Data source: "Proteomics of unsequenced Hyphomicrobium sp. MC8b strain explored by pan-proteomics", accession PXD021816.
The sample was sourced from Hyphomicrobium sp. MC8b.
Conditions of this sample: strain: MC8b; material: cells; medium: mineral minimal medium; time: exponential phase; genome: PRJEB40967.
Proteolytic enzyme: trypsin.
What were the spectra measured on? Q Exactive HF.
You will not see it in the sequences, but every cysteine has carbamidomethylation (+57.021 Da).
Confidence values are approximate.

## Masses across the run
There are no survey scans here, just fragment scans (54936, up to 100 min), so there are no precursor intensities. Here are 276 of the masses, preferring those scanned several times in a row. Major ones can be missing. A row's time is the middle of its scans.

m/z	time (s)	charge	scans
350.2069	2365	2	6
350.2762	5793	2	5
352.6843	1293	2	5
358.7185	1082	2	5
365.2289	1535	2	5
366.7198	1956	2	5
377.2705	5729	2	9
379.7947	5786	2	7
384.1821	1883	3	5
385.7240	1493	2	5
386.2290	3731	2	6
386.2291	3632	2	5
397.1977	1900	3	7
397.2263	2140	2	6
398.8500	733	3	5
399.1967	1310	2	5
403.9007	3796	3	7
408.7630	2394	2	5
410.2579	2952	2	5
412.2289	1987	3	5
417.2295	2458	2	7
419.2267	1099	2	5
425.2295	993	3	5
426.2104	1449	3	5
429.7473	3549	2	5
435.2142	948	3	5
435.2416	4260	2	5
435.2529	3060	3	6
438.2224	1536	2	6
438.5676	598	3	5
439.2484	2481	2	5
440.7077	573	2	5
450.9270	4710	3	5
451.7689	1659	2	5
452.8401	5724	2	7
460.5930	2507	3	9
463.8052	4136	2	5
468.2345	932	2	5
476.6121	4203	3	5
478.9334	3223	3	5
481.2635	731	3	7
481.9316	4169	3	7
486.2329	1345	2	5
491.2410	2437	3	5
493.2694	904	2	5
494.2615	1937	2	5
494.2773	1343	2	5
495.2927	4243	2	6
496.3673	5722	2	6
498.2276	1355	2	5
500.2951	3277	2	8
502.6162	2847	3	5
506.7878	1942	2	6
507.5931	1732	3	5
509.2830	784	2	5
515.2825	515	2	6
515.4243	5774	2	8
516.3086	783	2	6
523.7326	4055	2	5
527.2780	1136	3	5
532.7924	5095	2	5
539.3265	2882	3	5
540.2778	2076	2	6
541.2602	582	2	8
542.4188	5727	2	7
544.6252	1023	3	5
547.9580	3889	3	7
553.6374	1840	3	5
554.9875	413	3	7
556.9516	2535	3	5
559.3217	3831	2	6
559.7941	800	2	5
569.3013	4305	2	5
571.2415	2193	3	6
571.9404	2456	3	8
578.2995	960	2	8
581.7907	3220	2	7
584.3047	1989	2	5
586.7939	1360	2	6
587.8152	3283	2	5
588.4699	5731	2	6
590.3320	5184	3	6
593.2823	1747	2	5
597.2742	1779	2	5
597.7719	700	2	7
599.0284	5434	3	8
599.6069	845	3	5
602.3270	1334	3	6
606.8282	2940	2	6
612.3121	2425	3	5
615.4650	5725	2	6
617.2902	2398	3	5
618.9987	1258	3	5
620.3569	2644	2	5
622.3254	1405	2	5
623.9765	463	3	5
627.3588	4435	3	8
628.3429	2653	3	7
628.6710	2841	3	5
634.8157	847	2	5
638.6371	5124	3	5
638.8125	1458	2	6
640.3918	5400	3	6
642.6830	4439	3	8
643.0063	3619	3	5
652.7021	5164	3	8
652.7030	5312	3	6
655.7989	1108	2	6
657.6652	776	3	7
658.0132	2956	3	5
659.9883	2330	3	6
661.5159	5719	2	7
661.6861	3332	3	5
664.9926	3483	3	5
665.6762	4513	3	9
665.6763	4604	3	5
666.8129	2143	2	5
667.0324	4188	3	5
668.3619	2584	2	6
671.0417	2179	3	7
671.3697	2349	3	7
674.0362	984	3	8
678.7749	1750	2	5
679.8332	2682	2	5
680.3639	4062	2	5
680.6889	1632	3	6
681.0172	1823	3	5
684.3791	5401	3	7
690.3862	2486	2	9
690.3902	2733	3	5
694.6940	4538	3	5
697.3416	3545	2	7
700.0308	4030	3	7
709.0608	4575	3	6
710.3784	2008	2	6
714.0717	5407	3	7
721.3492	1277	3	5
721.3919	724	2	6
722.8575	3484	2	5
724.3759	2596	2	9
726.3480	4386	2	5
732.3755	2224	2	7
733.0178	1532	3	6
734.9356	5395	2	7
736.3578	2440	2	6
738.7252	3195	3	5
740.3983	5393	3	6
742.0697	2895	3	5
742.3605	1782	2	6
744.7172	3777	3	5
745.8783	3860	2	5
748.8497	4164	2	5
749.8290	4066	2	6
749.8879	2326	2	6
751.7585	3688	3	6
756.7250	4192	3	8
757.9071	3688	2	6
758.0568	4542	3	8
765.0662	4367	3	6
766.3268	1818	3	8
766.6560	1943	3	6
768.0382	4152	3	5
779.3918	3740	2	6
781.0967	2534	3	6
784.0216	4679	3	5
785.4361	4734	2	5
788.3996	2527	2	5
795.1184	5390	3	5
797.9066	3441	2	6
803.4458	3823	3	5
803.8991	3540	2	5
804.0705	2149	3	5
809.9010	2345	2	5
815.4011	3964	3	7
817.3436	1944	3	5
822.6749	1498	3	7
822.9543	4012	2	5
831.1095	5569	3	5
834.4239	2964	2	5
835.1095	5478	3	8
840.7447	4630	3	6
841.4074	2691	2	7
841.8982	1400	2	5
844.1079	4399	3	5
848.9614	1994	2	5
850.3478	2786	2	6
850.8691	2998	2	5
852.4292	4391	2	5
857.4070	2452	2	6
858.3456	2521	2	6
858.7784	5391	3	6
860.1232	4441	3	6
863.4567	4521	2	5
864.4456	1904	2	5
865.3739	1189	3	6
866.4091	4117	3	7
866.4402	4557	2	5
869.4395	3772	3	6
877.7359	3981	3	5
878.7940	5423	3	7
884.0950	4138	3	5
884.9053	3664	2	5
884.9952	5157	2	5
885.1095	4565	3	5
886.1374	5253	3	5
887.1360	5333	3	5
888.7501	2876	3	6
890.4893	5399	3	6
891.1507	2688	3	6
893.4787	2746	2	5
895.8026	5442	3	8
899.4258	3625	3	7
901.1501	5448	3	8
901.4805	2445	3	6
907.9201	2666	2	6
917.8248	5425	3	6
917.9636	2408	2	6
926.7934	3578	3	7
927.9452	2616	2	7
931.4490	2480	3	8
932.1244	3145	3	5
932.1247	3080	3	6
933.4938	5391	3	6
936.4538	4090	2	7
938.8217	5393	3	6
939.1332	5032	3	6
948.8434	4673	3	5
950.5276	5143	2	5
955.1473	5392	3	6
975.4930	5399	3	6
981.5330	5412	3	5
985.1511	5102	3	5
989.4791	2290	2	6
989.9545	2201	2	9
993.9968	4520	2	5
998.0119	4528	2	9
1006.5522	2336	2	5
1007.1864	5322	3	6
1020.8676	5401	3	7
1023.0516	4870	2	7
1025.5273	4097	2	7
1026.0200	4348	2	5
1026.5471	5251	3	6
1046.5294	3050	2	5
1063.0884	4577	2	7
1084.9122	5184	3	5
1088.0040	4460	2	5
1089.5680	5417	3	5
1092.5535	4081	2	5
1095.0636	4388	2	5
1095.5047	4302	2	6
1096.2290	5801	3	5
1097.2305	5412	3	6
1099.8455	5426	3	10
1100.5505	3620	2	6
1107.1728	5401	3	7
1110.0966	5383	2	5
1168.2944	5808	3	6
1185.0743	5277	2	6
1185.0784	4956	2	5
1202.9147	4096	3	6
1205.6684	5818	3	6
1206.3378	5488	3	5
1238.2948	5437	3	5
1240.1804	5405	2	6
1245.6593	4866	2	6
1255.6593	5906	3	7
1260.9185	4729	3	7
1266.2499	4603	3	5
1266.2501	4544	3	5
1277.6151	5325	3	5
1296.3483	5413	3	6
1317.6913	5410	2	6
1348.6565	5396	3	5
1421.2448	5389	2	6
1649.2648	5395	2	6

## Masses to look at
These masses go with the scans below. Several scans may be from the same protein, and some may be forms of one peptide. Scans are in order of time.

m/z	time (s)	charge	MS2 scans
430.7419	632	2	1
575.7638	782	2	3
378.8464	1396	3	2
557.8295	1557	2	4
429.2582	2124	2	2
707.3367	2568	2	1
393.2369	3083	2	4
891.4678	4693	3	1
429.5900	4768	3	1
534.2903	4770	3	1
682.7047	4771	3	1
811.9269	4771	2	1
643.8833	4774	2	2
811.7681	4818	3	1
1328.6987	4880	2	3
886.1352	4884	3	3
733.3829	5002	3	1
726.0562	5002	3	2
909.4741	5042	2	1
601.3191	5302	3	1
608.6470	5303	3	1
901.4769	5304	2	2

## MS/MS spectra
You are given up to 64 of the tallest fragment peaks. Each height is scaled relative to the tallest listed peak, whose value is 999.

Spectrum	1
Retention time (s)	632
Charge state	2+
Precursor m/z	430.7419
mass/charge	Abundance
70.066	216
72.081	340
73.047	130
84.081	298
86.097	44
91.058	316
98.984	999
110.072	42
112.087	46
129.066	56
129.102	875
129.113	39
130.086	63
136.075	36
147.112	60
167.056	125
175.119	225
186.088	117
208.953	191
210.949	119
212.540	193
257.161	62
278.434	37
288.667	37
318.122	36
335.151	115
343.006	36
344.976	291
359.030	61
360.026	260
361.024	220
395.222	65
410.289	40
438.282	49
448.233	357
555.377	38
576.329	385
Fragment ions:
- 175.119: y1 +R
- 335.151: y2 +C
- 448.233: y3 +L
- 576.329: y4 +K
- 288.667: y4++
- 395.222: y7++ +GGV
- 129.066: b2 +AG
- 186.088: b3 +G
- 318.122: y2-NH3
- 72.081: immonium V
- 84.081: immonium K-NH3
- 86.097: immonium L/I
- 112.087: immonium R-NH3
- 129.113: immonium R
Likeliest peptide: AGGVKLCR 99%

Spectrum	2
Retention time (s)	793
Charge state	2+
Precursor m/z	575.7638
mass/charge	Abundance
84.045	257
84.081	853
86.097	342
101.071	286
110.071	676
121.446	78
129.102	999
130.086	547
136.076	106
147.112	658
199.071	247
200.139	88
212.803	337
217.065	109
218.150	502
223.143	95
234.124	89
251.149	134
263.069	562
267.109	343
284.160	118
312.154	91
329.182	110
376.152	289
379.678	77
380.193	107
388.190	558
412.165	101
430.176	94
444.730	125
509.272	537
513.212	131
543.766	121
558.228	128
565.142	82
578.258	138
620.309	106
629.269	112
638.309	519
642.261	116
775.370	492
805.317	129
Fragment ions:
- 147.112: y1 +K
- 218.150: y2 +A
- 509.272: y4 +YQ
- 638.309: y5 +E
- 775.370: y6 +H
- 388.190: y6++
- 444.730: y7++ +I
- 263.069: b2 +M[Oxidation]D
- 376.152: b3 +I
- 513.212: b4 +H
- 642.261: b5 +E
- 805.317: b6 +Y
- 129.102: y1-H2O
- 130.086: y1-NH3
- 200.139: y2-H2O
- 329.182: y3-NH3
- 620.309: y5-H2O
- 379.678: y6-NH3++
- 199.071: b2-CH4SO
- 312.154: b3-CH4SO
- 578.258: b5-CH4SO
- 543.766: p-CH4SO++
- 251.149: int IH
- 267.109: int HE
- 380.193: int IHE
- 558.228: int HEYQ
- 84.045: immonium E-H2O
- 84.081: immonium K-NH3
- 86.097: immonium L/I
- 101.071: immonium Q
- 110.071: immonium H
- 136.076: immonium Y
Likeliest peptide: M[Oxidation]DIHEYQAK 99%

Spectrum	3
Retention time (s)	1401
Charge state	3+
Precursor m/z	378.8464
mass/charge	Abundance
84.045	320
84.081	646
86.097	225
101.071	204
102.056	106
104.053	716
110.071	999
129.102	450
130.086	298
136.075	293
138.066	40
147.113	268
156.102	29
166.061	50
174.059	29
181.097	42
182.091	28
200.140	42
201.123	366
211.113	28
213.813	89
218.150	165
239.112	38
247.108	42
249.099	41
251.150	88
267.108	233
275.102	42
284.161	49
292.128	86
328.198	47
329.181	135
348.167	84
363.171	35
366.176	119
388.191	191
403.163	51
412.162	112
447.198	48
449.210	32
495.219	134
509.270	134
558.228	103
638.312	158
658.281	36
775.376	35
Against scan 2, this peptide measures about 16.00 Da lighter. The peaks in common include scan 2's y1, y2, y4, y5, y6 and y6++.
Fragment ions:
- 147.113: y1 +K
- 218.150: y2 +A
- 509.270: y4 +YQ
- 638.312: y5 +E
- 775.376: y6 +H
- 388.191: y6++
- 129.102: y1-H2O
- 130.086: y1-NH3
- 200.140: y2-H2O
- 201.123: y2-NH3
- 328.198: y3-H2O
- 329.181: y3-NH3
- 239.112: int HE-CO
- 249.099: int HE-H2O
- 251.150: int IH
- 267.108: int HE
- 292.128: int YQ
- 366.176: int DIH
- 495.219: int DIHE
- 558.228: int HEYQ
- 84.045: immonium E-H2O
- 84.081: immonium K-NH3
- 86.097: immonium L/I
- 101.071: immonium Q
- 102.056: immonium E
- 104.053: immonium M
- 110.071: immonium H
- 136.075: immonium Y
Likeliest peptide: MDIHEYQAK 99%

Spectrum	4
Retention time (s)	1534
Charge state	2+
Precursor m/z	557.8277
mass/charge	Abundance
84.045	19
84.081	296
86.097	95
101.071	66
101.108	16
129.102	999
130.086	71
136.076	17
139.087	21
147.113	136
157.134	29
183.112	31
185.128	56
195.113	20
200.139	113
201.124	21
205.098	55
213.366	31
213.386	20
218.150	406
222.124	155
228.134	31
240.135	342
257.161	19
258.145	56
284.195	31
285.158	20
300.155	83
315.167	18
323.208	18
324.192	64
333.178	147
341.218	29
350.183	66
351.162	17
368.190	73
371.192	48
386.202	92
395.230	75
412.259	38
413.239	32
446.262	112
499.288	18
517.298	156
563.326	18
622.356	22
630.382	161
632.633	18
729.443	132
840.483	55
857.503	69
Fragment ions:
- 147.113: y1 +K
- 218.150: y2 +A
- 333.178: y3 +D
- 446.262: y4 +L
- 517.298: y5 +A
- 630.382: y6 +L
- 729.443: y7 +V
- 857.503: y8 +Q
- 258.145: b2 +EK
- 386.202: b3 +Q
- 129.102: y1-H2O
- 130.086: y1-NH3
- 200.139: y2-H2O
- 201.124: y2-NH3
- 315.167: y3-H2O
- 499.288: y5-H2O
- 840.483: y8-NH3
- 240.135: b2-H2O
- 368.190: b3-H2O
- 157.134: int LA-CO
- 185.128: int LA
- 228.134: int QV
- 257.161: int KQ
- 284.195: int VLA
- 300.155: int ALD
- 341.218: int QVL
- 371.192: int ALDA
- 413.239: int LALD
- 84.045: immonium E-H2O
- 84.081: immonium K-NH3
- 86.097: immonium L/I
- 101.071: immonium Q
- 101.108: immonium K
Likeliest peptide: EKQVLALDAK 99%

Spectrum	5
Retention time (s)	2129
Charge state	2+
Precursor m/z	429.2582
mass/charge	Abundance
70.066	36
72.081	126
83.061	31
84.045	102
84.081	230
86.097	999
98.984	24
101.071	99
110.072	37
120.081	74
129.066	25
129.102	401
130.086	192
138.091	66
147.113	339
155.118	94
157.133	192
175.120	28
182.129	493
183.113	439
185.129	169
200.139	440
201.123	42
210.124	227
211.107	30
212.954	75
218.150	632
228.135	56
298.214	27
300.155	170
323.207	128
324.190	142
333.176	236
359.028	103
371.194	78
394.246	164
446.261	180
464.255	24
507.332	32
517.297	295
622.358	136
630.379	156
Against scan 4, this peptide measures about 257.14 Da lighter. Shared peaks include scan 4's y1, y2, y3, y4, y5 and y6.
Fragment ions:
- 147.113: y1 +K
- 218.150: y2 +A
- 333.176: y3 +D
- 446.261: y4 +L
- 517.297: y5 +A
- 630.379: y6 +L
- 228.135: b2 +QV
- 129.102: y1-H2O
- 130.086: y1-NH3
- 201.123: y2-NH3
- 210.124: b2-H2O
- 211.107: b2-NH3
- 323.207: b3-H2O
- 324.190: b3-NH3
- 394.246: b4-H2O
- 507.332: b5-H2O
- 622.358: b6-H2O
- 101.071: a1
- 200.139: a2
- 157.133: int LA-CO
- 185.129: int LA
- 298.214: int LAL
- 300.155: int ALD
- 371.194: int ALDA
- 72.081: immonium V
- 84.045: immonium Q-NH3
- 84.081: immonium K-NH3
- 86.097: immonium L/I
Likeliest peptide: QVLALDAK 99%

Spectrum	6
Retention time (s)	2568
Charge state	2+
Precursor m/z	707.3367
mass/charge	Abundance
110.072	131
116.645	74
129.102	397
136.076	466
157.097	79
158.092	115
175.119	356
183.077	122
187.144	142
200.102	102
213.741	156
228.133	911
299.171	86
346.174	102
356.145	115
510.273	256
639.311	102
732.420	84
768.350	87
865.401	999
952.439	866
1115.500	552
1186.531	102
Fragment ions:
- 175.119: y1 +R
- 510.273: y4 +ATY
- 639.311: y5 +Q[Deamidated]
- 768.350: y6 +E
- 865.401: y7 +P
- 952.439: y8 +S
- 1115.500: y9 +Y
- 1186.531: y10 +A
- 228.133: b3 +GGL
- 299.171: b4 +A
- 158.092: y1-NH3
- 356.145: int PEQ[Deamidated]
- 136.076: immonium Y
Likeliest peptide: GGLAYSPEQ[Deamidated]ATYR 98%

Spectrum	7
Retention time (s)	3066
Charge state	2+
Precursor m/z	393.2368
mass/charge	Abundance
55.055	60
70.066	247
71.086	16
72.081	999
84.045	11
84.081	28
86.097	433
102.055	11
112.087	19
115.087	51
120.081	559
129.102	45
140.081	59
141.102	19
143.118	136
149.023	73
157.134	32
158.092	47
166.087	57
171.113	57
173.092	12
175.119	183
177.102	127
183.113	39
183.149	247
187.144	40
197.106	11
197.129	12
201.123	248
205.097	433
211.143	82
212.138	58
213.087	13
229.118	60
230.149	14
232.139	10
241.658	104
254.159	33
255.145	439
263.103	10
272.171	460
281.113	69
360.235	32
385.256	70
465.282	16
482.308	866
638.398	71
Fragment ions:
- 175.119: y1 +R
- 272.171: y2 +P
- 385.256: y3 +I
- 482.308: y4 +P
- 241.658: y4++
- 638.398: y6 +GV
- 205.097: b2 +FG
- 158.092: y1-NH3
- 254.159: y2-H2O
- 255.145: y2-NH3
- 465.282: y4-NH3
- 177.102: a2
- 183.149: int PI-CO
- 197.129: int VP
- 211.143: int PI
- 70.066: immonium P
- 72.081: immonium V
- 86.097: immonium L/I
- 112.087: immonium R-NH3
- 120.081: immonium F
Likeliest peptide: FGVPIPR 99%

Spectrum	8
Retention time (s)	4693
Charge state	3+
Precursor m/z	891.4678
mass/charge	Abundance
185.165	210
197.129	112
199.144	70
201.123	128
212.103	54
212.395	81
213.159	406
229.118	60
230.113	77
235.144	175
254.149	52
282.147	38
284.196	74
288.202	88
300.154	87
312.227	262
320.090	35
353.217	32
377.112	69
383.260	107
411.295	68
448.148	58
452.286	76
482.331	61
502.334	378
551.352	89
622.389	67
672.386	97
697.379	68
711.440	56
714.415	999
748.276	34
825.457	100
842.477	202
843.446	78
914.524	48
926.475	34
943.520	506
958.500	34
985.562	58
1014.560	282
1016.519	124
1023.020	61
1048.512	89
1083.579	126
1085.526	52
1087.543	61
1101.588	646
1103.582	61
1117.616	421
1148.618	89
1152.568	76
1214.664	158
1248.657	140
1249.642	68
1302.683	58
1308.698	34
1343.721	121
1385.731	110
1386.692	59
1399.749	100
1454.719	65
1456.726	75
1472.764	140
Fragment ions: -
Likeliest peptide: no confident match

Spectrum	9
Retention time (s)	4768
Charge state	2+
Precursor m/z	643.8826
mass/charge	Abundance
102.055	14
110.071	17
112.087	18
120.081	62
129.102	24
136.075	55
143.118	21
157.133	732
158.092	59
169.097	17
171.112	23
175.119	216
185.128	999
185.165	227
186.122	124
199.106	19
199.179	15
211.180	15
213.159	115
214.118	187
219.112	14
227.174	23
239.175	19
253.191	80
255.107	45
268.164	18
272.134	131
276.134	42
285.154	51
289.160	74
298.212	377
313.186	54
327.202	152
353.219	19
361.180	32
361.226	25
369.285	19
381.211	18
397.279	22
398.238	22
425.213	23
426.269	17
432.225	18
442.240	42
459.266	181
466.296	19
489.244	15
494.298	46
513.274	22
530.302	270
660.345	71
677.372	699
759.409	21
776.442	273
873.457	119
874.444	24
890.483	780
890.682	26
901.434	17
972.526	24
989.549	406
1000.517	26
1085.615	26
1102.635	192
Fragment ions:
- 175.119: y1 +R
- 289.160: y2 +N
- 459.266: y4 +GI
- 530.302: y5 +A
- 677.372: y6 +F
- 776.442: y7 +V
- 890.483: y8 +N
- 989.549: y9 +V
- 1102.635: y10 +L
- 185.128: b2 +AI
- 298.212: b3 +L
- 397.279: b4 +V
- 158.092: y1-NH3
- 272.134: y2-NH3
- 442.240: y4-NH3
- 513.274: y5-NH3
- 660.345: y6-NH3
- 759.409: y7-NH3
- 873.457: y8-NH3
- 972.526: y9-NH3
- 1085.615: y10-NH3
- 494.298: b5-NH3
- 157.133: a2
- 369.285: a4
- 143.118: int GI-CO
- 171.112: int GI
- 185.165: int LV-CO
- 186.122: int VN-CO
- 199.179: int IL-CO
- 213.159: int LV
- 214.118: int VN
- 219.112: int FA
- 227.174: int IL
- 276.134: int FAG
- 285.154: int GIN
- 313.186: int VNV
- 327.202: int LVN
- 426.269: int LVNV
- 432.225: int NVFA
- 112.087: immonium R-NH3
- 120.081: immonium F
Likeliest peptide: AILVNVFAGINR 99%

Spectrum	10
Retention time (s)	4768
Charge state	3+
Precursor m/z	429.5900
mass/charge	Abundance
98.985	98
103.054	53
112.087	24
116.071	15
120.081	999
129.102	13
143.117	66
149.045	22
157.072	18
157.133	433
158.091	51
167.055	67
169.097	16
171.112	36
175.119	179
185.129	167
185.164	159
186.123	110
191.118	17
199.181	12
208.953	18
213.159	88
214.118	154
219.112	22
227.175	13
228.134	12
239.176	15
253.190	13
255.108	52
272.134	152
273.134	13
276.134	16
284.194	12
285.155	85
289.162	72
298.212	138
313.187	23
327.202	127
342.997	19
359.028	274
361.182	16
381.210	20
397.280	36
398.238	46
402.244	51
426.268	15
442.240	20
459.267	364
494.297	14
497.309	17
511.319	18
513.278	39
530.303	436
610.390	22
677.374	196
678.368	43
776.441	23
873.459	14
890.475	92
Same neutral mass as scan 9, at another charge and at about the same time. Shared peaks include scan 9's b4, y1, y2, y4, y5, y6, y7 and y8.
Fragment ions:
- 175.119: y1 +R
- 289.162: y2 +N
- 402.244: y3 +I
- 459.267: y4 +G
- 530.303: y5 +A
- 677.374: y6 +F
- 776.441: y7 +V
- 890.475: y8 +N
- 185.129: b2 +AI
- 298.212: b3 +L
- 397.280: b4 +V
- 511.319: b5 +N
- 610.390: b6 +V
- 158.091: y1-NH3
- 272.134: y2-NH3
- 442.240: y4-NH3
- 513.278: y5-NH3
- 873.459: y8-NH3
- 494.297: b5-NH3
- 157.133: a2
- 143.117: int GI-CO
- 171.112: int GI
- 185.164: int LV-CO
- 186.123: int VN-CO
- 191.118: int FA-CO
- 199.181: int IL-CO
- 213.159: int LV
- 214.118: int VN
- 219.112: int FA
- 227.175: int IL
- 228.134: int IN
- 276.134: int FAG
- 285.155: int GIN
- 313.187: int VNV
- 327.202: int LVN
- 426.268: int LVNV
- 112.087: immonium R-NH3
- 120.081: immonium F
Likeliest peptide: AILVNVFAGINR 99%

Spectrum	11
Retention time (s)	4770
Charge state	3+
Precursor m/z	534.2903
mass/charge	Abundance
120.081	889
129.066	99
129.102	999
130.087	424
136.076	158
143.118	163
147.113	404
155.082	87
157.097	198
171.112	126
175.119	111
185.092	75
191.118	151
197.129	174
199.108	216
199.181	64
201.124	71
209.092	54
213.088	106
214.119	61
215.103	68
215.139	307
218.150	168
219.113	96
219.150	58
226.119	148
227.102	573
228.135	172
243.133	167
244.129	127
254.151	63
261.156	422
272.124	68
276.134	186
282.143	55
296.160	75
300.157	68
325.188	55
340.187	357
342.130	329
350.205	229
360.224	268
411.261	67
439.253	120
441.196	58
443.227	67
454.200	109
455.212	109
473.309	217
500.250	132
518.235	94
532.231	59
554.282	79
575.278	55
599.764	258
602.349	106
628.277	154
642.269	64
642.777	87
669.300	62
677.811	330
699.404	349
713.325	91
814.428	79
Fragment ions:
- 147.113: y1 +K
- 261.156: y2 +N
- 360.224: y3 +V
- 473.309: y4 +I
- 602.349: y5 +E
- 699.404: y6 +P
- 350.205: y6++
- 814.428: y7 +D
- 243.133: b2 +EL
- 129.102: y1-H2O
- 130.087: y1-NH3
- 244.129: y2-NH3
- 296.160: b3-H2O
- 443.227: b4-H2O
- 500.250: b5-H2O
- 215.139: a2
- 228.135: int GLG
- 272.124: int GVD
- 276.134: int AFG
- 340.187: int PEI
- 342.130: int DPE
- 439.253: int PEIV
- 441.196: int VDPE
- 455.212: int DPEI
- 120.081: immonium F
Likeliest peptide: ELAFGLGVDPEIVNK 99%

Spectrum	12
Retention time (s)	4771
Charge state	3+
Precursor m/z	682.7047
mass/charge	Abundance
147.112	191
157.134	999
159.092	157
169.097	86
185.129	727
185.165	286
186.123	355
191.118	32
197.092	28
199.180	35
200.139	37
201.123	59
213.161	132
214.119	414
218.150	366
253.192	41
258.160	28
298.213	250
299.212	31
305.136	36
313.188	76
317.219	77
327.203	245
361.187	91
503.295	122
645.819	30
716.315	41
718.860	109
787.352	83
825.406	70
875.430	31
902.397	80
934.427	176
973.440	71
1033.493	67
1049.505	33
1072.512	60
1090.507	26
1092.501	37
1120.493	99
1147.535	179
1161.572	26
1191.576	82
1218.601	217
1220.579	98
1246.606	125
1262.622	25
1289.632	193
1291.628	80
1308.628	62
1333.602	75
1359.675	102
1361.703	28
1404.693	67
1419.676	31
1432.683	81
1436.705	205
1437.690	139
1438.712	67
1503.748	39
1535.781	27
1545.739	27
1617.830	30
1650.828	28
Compared with scan 9, the neutral mass is about 759.34 Da heavier. The peaks in common include scan 9's b2 and b3. Shifted by that mass: scan 9's y4 to 1218.601 (y10 here), y5 to 1289.632 (y11 here), y6 to 1436.705 (y12 here), y7 to 1535.781 (y13 here).
Fragment ions:
- 147.112: y1 +K
- 218.150: y2 +A
- 317.219: y3 +V
- 503.295: y4 +W
- 1161.572: y9
- 1218.601: y10 +G
- 1289.632: y11 +A
- 1436.705: y12 +F
- 718.860: y12++
- 1535.781: y13 +V
- 825.406: y14++ +N
- 185.129: b2 +AI
- 298.213: b3 +L
- 200.139: y2-H2O
- 201.123: y2-NH3
- 1419.676: y12-NH3
- 157.134: a2
- 185.165: int LV-CO
- 186.123: int VN-CO
- 213.161: int LV
- 214.119: int VN
- 313.188: int VNV
- 327.203: int LVN
- 361.187: int NVF
- 159.092: immonium W
Likeliest peptide: AILVNVFAGINRCDWVAK 99%

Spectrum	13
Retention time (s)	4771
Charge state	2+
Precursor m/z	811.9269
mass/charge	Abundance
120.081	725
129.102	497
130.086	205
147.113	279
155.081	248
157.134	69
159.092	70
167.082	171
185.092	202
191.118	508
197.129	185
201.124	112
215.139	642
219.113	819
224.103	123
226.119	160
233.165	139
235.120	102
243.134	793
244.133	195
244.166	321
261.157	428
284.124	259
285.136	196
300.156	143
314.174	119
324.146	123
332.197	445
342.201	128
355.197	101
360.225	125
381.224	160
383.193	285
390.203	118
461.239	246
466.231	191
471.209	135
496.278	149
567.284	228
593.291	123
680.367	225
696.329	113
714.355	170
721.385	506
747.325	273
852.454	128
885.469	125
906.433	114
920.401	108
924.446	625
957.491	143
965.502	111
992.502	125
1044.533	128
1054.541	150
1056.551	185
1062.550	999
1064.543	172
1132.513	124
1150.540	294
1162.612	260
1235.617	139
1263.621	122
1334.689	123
Compared with scan 11, this peptide measures about 21.99 Da heavier. Shared peaks include scan 11's b2, y1, y2 and y3.
Fragment ions:
- 147.113: y1 +K
- 261.157: y2 +N
- 360.225: y3 +V
- 992.502: y9
- 1162.612: y11 +GL
- 243.134: b2 +EL
- 314.174: b3 +A
- 461.239: b4 +F
- 924.446: b9
- 1150.540: b11 +PE
- 1263.621: b12 +I
- 129.102: y1-H2O
- 130.086: y1-NH3
- 244.133: y2-NH3
- 906.433: b9-H2O
- 215.139: a2
- 332.197: int LAF
- 342.201: int EIV
- 120.081: immonium F
Likeliest peptide: ELAFGLGVDPEIVNK, carrying a sodium ion in place of a proton (+21.982 Da) at an undetermined site 90%

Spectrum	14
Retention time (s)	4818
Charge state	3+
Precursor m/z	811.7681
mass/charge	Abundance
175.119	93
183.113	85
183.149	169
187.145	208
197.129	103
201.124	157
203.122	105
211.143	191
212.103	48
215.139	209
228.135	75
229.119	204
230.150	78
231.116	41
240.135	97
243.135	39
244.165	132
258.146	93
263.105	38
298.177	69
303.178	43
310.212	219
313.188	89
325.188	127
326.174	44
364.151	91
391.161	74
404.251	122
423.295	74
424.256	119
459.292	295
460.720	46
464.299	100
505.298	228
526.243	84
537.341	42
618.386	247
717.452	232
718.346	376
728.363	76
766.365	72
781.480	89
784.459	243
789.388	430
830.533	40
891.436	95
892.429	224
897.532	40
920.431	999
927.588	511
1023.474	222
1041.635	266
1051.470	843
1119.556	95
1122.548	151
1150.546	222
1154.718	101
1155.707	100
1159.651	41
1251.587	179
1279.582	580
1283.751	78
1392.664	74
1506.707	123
Fragment ions:
- 404.251: y3 +KEK
- 505.298: y4 +T
- 618.386: y5 +I
- 717.452: y6 +V
- 830.533: y7 +L
- 927.588: y8 +P
- 464.299: y8++
- 1041.635: y9 +N
- 1154.718: y10 +I
- 1283.751: y11 +E
- 718.346: b6
- 789.388: b7 +A
- 920.431: b8 +M
- 460.720: b8++
- 1051.470: b9 +M
- 526.243: b9++
- 1150.546: b10 +V
- 1279.582: b11 +E
- 1392.664: b12 +I
- 1506.707: b13 +N
- 258.146: y2-H2O
- 1023.474: a9
- 1122.548: a10
- 1251.587: a11
- 183.149: int PL-CO
- 187.145: int IT-CO
- 197.129: int IT-H2O
- 201.124: int DL-CO
- 203.122: int MV-CO
- 211.143: int PL
- 212.103: int NP
- 215.139: int IT
- 228.135: int IN
- 229.119: int DL
- 230.150: int TK
- 231.116: int MV
- 243.135: int EI
- 310.212: int PLV
- 325.188: int INP
- 423.295: int PLVI
- 424.256: int NPLV
Likeliest peptide: AFRDLDAMMVEINPLVITKEK 99%

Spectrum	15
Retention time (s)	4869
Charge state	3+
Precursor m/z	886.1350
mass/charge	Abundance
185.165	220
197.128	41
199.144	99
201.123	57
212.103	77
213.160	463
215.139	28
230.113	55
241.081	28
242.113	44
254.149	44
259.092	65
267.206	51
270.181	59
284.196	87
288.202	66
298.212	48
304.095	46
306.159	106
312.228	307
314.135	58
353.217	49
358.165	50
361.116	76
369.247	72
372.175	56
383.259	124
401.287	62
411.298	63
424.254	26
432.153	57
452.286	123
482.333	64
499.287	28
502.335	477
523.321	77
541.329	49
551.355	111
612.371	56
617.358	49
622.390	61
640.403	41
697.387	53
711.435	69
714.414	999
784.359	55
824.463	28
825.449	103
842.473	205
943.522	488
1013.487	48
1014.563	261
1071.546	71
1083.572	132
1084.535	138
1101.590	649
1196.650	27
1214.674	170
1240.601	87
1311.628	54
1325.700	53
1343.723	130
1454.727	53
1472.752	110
Fragment ions: -
Likeliest peptide: none found

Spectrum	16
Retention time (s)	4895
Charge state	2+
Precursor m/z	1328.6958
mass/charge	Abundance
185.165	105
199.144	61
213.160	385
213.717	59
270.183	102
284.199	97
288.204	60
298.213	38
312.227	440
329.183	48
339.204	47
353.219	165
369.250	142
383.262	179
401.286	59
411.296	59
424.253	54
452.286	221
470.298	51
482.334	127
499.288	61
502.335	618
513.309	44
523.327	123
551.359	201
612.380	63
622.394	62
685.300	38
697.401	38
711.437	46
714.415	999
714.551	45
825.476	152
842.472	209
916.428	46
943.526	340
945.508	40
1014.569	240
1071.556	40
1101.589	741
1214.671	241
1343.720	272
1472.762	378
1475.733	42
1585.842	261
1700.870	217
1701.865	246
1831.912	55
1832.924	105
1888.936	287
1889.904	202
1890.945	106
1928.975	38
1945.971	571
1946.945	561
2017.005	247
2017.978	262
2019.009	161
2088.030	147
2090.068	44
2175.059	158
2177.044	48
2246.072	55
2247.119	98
Fragment ions: -
Likeliest peptide: no confident match

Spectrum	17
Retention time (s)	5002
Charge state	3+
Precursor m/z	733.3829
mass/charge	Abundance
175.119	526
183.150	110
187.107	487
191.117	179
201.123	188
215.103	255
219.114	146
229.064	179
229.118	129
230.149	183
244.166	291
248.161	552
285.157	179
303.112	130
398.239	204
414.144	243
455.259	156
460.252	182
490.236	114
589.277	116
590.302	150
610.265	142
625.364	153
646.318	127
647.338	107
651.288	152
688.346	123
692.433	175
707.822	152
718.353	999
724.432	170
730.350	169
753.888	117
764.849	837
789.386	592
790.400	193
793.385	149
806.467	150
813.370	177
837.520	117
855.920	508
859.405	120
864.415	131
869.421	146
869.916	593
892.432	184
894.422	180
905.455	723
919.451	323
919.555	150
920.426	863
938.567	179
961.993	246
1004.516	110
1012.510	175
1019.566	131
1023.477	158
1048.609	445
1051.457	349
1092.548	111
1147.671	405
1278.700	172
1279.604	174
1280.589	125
Against scan 14, the neutral mass is about 235.16 Da lighter. Shared peaks include scan 14's b6, b7, b8 and b9. Shifted by that mass: scan 14's y11 to 1048.609 (y9 here).
Fragment ions:
- 248.161: y2 +TK
- 1048.609: y9
- 1147.671: y10 +V
- 1278.700: y11 +M
- 219.114: b2 +AF
- 490.236: b4 +RD
- 718.353: b6 +LD
- 789.386: b7 +A
- 920.426: b8 +M
- 1051.457: b9 +M
- 651.288: b11++ +VE[Cation:Na]
- 707.822: b12++ +I
- 764.849: b13++ +N
- 813.370: b14++ +P
- 869.916: b15++ +L
- 919.451: b16++ +V
- 230.149: y2-H2O
- 191.117: a2
- 892.432: a8
- 1023.477: a9
- 201.123: int DL-CO
- 229.118: int DL
Likeliest peptide: AFRDLDAMMVEINPLVITK with a sodium ion in place of a proton (+21.982 Da); the site is not settled 90%

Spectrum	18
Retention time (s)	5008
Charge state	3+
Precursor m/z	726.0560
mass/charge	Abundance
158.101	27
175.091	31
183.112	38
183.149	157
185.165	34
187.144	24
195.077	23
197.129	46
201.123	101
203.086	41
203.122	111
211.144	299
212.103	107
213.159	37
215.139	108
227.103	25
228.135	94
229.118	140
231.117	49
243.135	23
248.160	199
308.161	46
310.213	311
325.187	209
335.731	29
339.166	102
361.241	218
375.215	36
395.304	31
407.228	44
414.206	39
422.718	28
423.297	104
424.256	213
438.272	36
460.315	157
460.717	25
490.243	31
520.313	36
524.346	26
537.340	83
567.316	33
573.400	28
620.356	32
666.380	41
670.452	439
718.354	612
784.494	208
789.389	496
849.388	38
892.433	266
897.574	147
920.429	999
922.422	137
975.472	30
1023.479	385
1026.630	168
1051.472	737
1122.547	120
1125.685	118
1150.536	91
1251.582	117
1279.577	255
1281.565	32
Relative to scan 17, this peptide measures about 21.98 Da lighter. Shared peaks include scan 17's b4, b6, b7, b8, b9 and y2. Shifted by that mass: scan 17's y9 to 1026.630, y10 to 1125.685.
Fragment ions:
- 248.160: y2 +TK
- 361.241: y3 +I
- 460.315: y4 +V
- 573.400: y5 +L
- 670.452: y6 +P
- 335.731: y6++
- 784.494: y7 +N
- 897.574: y8 +I
- 1026.630: y9 +E
- 1125.685: y10 +V
- 375.215: b3 +AFR
- 490.243: b4 +D
- 718.354: b6 +LD
- 789.389: b7 +A
- 920.429: b8 +M
- 460.717: b8++
- 1051.472: b9 +M
- 1150.536: b10 +V
- 1279.577: b11 +E
- 620.356: y11-NH3++
- 892.433: a8
- 1023.479: a9
- 1122.547: a10
- 1251.582: a11
- 175.091: int AM-CO
- 183.149: int PL-CO
- 185.165: int LV-CO
- 187.144: int IT-CO
- 197.129: int IT-H2O
- 201.123: int DL-CO
- 203.086: int AM
- 203.122: int MV-CO
- 211.144: int PL
- 212.103: int NP
- 213.159: int LV
- 215.139: int IT
- 228.135: int IN
- 229.118: int DL
- 231.117: int MV
- 243.135: int EI
- 310.213: int PLV
- 325.187: int INP
- 423.297: int PLVI
- 424.256: int NPLV
- 438.272: int INPL
- 524.346: int PLVIT
Likeliest peptide: AFRDLDAMMVEINPLVITK 99%

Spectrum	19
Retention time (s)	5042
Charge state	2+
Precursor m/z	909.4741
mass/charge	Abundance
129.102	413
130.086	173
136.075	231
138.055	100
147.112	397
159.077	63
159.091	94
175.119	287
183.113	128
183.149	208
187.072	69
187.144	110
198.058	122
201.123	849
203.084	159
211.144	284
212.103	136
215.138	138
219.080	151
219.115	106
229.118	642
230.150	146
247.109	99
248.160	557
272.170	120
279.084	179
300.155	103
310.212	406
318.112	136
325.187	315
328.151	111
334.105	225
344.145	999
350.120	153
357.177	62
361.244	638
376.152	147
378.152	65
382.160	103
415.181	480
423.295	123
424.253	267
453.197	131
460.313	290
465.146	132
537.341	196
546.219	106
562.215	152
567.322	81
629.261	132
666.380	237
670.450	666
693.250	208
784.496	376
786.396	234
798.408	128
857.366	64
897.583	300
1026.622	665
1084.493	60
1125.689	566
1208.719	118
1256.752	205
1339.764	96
Relative to scan 18, this peptide measures about 358.21 Da lighter. Shared peaks include that scan's y2, y3, y4, y6, y7, y8, y9 and y10. Moved by the same mass: scan 18's b9 to 693.250 (b6 here).
Fragment ions:
- 147.112: y1 +K
- 248.160: y2 +T
- 361.244: y3 +I
- 460.313: y4 +V
- 670.450: y6 +PL
- 784.496: y7 +N
- 897.583: y8 +I
- 1026.622: y9 +E
- 1125.689: y10 +V
- 229.118: b2 +DL
- 344.145: b3 +D
- 415.181: b4 +A
- 546.219: b5 +M
- 693.250: b6 +M[Oxidation]
- 129.102: y1-H2O
- 130.086: y1-NH3
- 230.150: y2-H2O
- 1208.719: y11-CH4SO
- 1339.764: y12-CH4SO
- 629.261: b6-CH4SO
- 857.366: b8-CH4SO
- 1084.493: b10-CH4SO
- 201.123: a2
- 159.077: int DA-CO
- 183.149: int PL-CO
- 187.072: int DA
- 187.144: int IT-CO
- 203.084: int AM
- 211.144: int PL
- 212.103: int NP
- 215.138: int IT
- 219.115: int M[Oxidation]V-CO
- 247.109: int M[Oxidation]V
- 279.084: int MM[Oxidation]
- 300.155: int LDA
- 310.212: int PLV
- 318.112: int DAM
- 325.187: int INP
- 350.120: int AMM[Oxidation]
- 357.177: int EIN
- 376.152: int M[Oxidation]VE
- 378.152: int MM[Oxidation]V
- 423.295: int PLVI
- 424.253: int NPLV
- 465.146: int DAMM[Oxidation]
Likeliest peptide: DLDAMM[Oxidation]VEINPLVITK 60% / DLDAM[Oxidation]MVEINPLVITK 40%
Localization is not certain.

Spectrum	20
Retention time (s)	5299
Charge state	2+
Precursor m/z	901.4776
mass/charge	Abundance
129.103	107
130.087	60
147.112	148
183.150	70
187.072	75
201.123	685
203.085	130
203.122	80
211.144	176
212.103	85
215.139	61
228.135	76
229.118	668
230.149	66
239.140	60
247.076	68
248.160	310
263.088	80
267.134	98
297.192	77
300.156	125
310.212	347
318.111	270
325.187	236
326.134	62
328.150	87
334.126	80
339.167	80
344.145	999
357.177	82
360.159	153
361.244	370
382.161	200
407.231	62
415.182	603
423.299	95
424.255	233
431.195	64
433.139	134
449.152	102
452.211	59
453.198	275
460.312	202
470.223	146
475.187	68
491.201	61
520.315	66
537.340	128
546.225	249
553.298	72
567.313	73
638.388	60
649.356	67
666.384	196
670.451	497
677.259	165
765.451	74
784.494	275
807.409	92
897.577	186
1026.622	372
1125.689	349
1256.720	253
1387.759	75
Against scan 18, this peptide measures about 374.21 Da lighter. Shared peaks include scan 18's y2, y3, y4, y6, y7, y8, y9 and y10. Moved by the same mass: that scan's b6 to 344.145 (b3 here), b7 to 415.182 (b4 here), b8 to 546.225 (b5 here), b9 to 677.259 (b6 here).
Fragment ions:
- 147.112: y1 +K
- 248.160: y2 +T
- 361.244: y3 +I
- 460.312: y4 +V
- 670.451: y6 +PL
- 784.494: y7 +N
- 897.577: y8 +I
- 1026.622: y9 +E
- 1125.689: y10 +V
- 1256.720: y11 +M
- 1387.759: y12 +M
- 229.118: b2 +DL
- 344.145: b3 +D
- 415.182: b4 +A
- 546.225: b5 +M
- 677.259: b6 +M
- 129.103: y1-H2O
- 130.087: y1-NH3
- 230.149: y2-H2O
- 326.134: b3-H2O
- 201.123: a2
- 183.150: int PL-CO
- 187.072: int DA
- 203.085: int AM
- 211.144: int PL
- 212.103: int NP
- 215.139: int IT
- 228.135: int IN
- 263.088: int MM
- 300.156: int LDA
- 310.212: int PLV
- 318.111: int DAM
- 325.187: int INP
- 334.126: int AMM
- 339.167: int EIN-H2O
- 357.177: int EIN
- 360.159: int MVE
- 423.299: int PLVI
- 424.255: int NPLV
- 431.195: int LDAM
- 449.152: int DAMM
- 491.201: int MMVE
Likeliest peptide: DLDAMMVEINPLVITK 99%

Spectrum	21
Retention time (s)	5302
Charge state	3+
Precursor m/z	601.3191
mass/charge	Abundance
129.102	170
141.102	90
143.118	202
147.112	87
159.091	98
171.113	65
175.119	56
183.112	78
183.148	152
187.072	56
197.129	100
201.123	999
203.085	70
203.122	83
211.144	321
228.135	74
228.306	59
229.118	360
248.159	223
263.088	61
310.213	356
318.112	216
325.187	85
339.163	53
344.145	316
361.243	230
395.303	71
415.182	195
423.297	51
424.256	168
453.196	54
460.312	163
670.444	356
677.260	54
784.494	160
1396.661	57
The same neutral mass as scan 20, at another charge and at about the same time. Recurring here: that scan's b4, b6, y1, y2, y3, y4, y6 and y7.
Fragment ions:
- 147.112: y1 +K
- 248.159: y2 +T
- 361.243: y3 +I
- 460.312: y4 +V
- 670.444: y6 +PL
- 784.494: y7 +N
- 229.118: b2 +DL
- 344.145: b3 +D
- 415.182: b4 +A
- 677.260: b6 +MM
- 129.102: y1-H2O
- 201.123: a2
- 183.148: int PL-CO
- 187.072: int DA
- 203.085: int AM
- 211.144: int PL
- 228.135: int IN
- 263.088: int MM
- 310.213: int PLV
- 318.112: int DAM
- 325.187: int INP
- 423.297: int PLVI
- 424.256: int NPLV
Likeliest peptide: DLDAMMVEINPLVITK 99%

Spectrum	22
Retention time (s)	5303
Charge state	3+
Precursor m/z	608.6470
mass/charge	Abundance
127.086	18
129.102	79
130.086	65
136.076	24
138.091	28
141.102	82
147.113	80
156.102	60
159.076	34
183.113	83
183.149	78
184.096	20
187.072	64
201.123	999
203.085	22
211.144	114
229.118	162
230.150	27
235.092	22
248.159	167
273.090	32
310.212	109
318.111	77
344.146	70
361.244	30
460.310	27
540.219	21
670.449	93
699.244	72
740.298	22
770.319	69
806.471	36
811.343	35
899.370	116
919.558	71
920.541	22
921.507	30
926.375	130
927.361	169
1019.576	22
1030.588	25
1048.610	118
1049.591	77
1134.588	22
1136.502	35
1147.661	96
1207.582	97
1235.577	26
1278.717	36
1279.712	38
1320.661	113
Relative to scan 20, this peptide measures about 21.98 Da heavier. Recurring here: that scan's b2, b3, y1, y2, y3, y4 and y6. Moved by the same mass: scan 20's y9 to 1048.610, y10 to 1147.661, y11 to 1278.717.
Fragment ions:
- 147.113: y1 +K
- 248.159: y2 +T
- 361.244: y3 +I
- 460.310: y4 +V
- 670.449: y6 +PL
- 1048.610: y9 +E[Cation:Na]IN
- 1147.661: y10 +V
- 1278.717: y11 +M
- 229.118: b2 +DL
- 344.146: b3 +D
- 927.361: b8
- 129.102: y1-H2O
- 130.086: y1-NH3
- 230.150: y2-H2O
- 1030.588: y9-H2O
- 201.123: a2
- 159.076: int DA-CO
- 183.149: int PL-CO
- 187.072: int DA
- 203.085: int AM
- 211.144: int PL
- 310.212: int PLV
- 318.111: int DAM
- 1279.712: y11 M+1
Likeliest peptide: DLDAMMVEINPLVITK, carrying a sodium ion in place of a proton (+21.982 Da) at an undetermined site 90%

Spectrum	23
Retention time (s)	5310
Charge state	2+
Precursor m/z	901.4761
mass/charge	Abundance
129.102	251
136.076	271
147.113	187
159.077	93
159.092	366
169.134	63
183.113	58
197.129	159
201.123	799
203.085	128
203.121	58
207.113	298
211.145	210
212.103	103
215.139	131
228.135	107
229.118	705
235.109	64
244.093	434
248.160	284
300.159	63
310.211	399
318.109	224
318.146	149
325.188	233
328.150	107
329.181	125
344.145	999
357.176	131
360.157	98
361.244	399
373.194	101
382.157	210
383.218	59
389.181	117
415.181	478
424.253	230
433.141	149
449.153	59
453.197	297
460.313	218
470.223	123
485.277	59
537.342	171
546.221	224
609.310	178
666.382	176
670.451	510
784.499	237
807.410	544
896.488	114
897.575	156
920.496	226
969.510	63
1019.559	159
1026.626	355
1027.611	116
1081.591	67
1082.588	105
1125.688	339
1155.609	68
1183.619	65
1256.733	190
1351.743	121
Same neutral mass as scan 21, in a different charge state and at about the same time. Recurring here: scan 21's b3, b4, y1, y2, y3, y4, y6 and y7.
Fragment ions:
- 147.113: y1 +K
- 248.160: y2 +T
- 361.244: y3 +I
- 460.313: y4 +V
- 670.451: y6 +PL
- 784.499: y7 +N
- 897.575: y8 +I
- 1026.626: y9 +E
- 1125.688: y10 +V
- 1256.733: y11 +M
- 229.118: b2 +DL
- 344.145: b3 +D
- 415.181: b4 +A
- 546.221: b5 +M
- 129.102: y1-H2O
- 201.123: a2
- 197.129: int IT-H2O
- 203.085: int AM
- 211.145: int PL
- 212.103: int NP
- 215.139: int IT
- 228.135: int IN
- 310.211: int PLV
- 318.109: int DAM
- 325.188: int INP
- 357.176: int EIN
- 360.157: int MVE
- 424.253: int NPLV
- 449.153: int DAMM
Likeliest peptide: DLDAMMVEINPLVITK 99%

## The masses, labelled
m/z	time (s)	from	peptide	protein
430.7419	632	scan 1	AGGVKLCR	sucC
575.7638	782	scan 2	M[Oxidation]DIHEYQAK	sucC
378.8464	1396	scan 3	MDIHEYQAK	sucC
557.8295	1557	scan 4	EKQVLALDAK	a variant or close relative of sucC
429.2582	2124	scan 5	QVLALDAK	a variant or close relative of sucC
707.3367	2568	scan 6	GGLAYSPEQ[Deamidated]ATYR	sucC
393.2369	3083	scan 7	FGVPIPR	sucC
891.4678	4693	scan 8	unknown	-
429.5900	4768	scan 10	AILVNVFAGINR	a variant or close relative of sucC
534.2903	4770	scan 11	ELAFGLGVDPEIVNK	sucC
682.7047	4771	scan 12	AILVNVFAGINRCDWVAK	a variant or close relative of sucC
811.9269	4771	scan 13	ELAFGLGVDPEIVNK + a sodium ion in place of a proton (+21.982 Da) (site open)	sucC
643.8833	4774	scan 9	AILVNVFAGINR	a variant or close relative of sucC
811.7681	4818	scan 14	AFRDLDAMMVEINPLVITKEK	sucC
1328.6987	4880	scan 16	unknown	-
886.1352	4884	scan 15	unknown	-
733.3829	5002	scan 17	AFRDLDAMMVEINPLVITK with a sodium ion in place of a proton (+21.982 Da); the site is not settled	sucC
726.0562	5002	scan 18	AFRDLDAMMVEINPLVITK	sucC
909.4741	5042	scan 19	DLDAMM[Oxidation]VEINPLVITK (site uncertain)	sucC
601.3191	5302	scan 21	DLDAMMVEINPLVITK	sucC
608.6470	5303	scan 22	DLDAMMVEINPLVITK with a sodium ion in place of a proton (+21.982 Da) (unlocalised)	sucC
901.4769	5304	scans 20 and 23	DLDAMMVEINPLVITK	sucC

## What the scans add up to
- Scans 1, 2, 3, 4, 5, 6, 7, 9, 10, 11, 12, 13, 14, 17, 18, 19, 20, 21, 22 and 23: 12 peptides of Succinate--CoA ligase [ADP-forming] subunit beta (sucC, A0A1I7NRW1, Hyphomicrobium facile) or of its close relatives.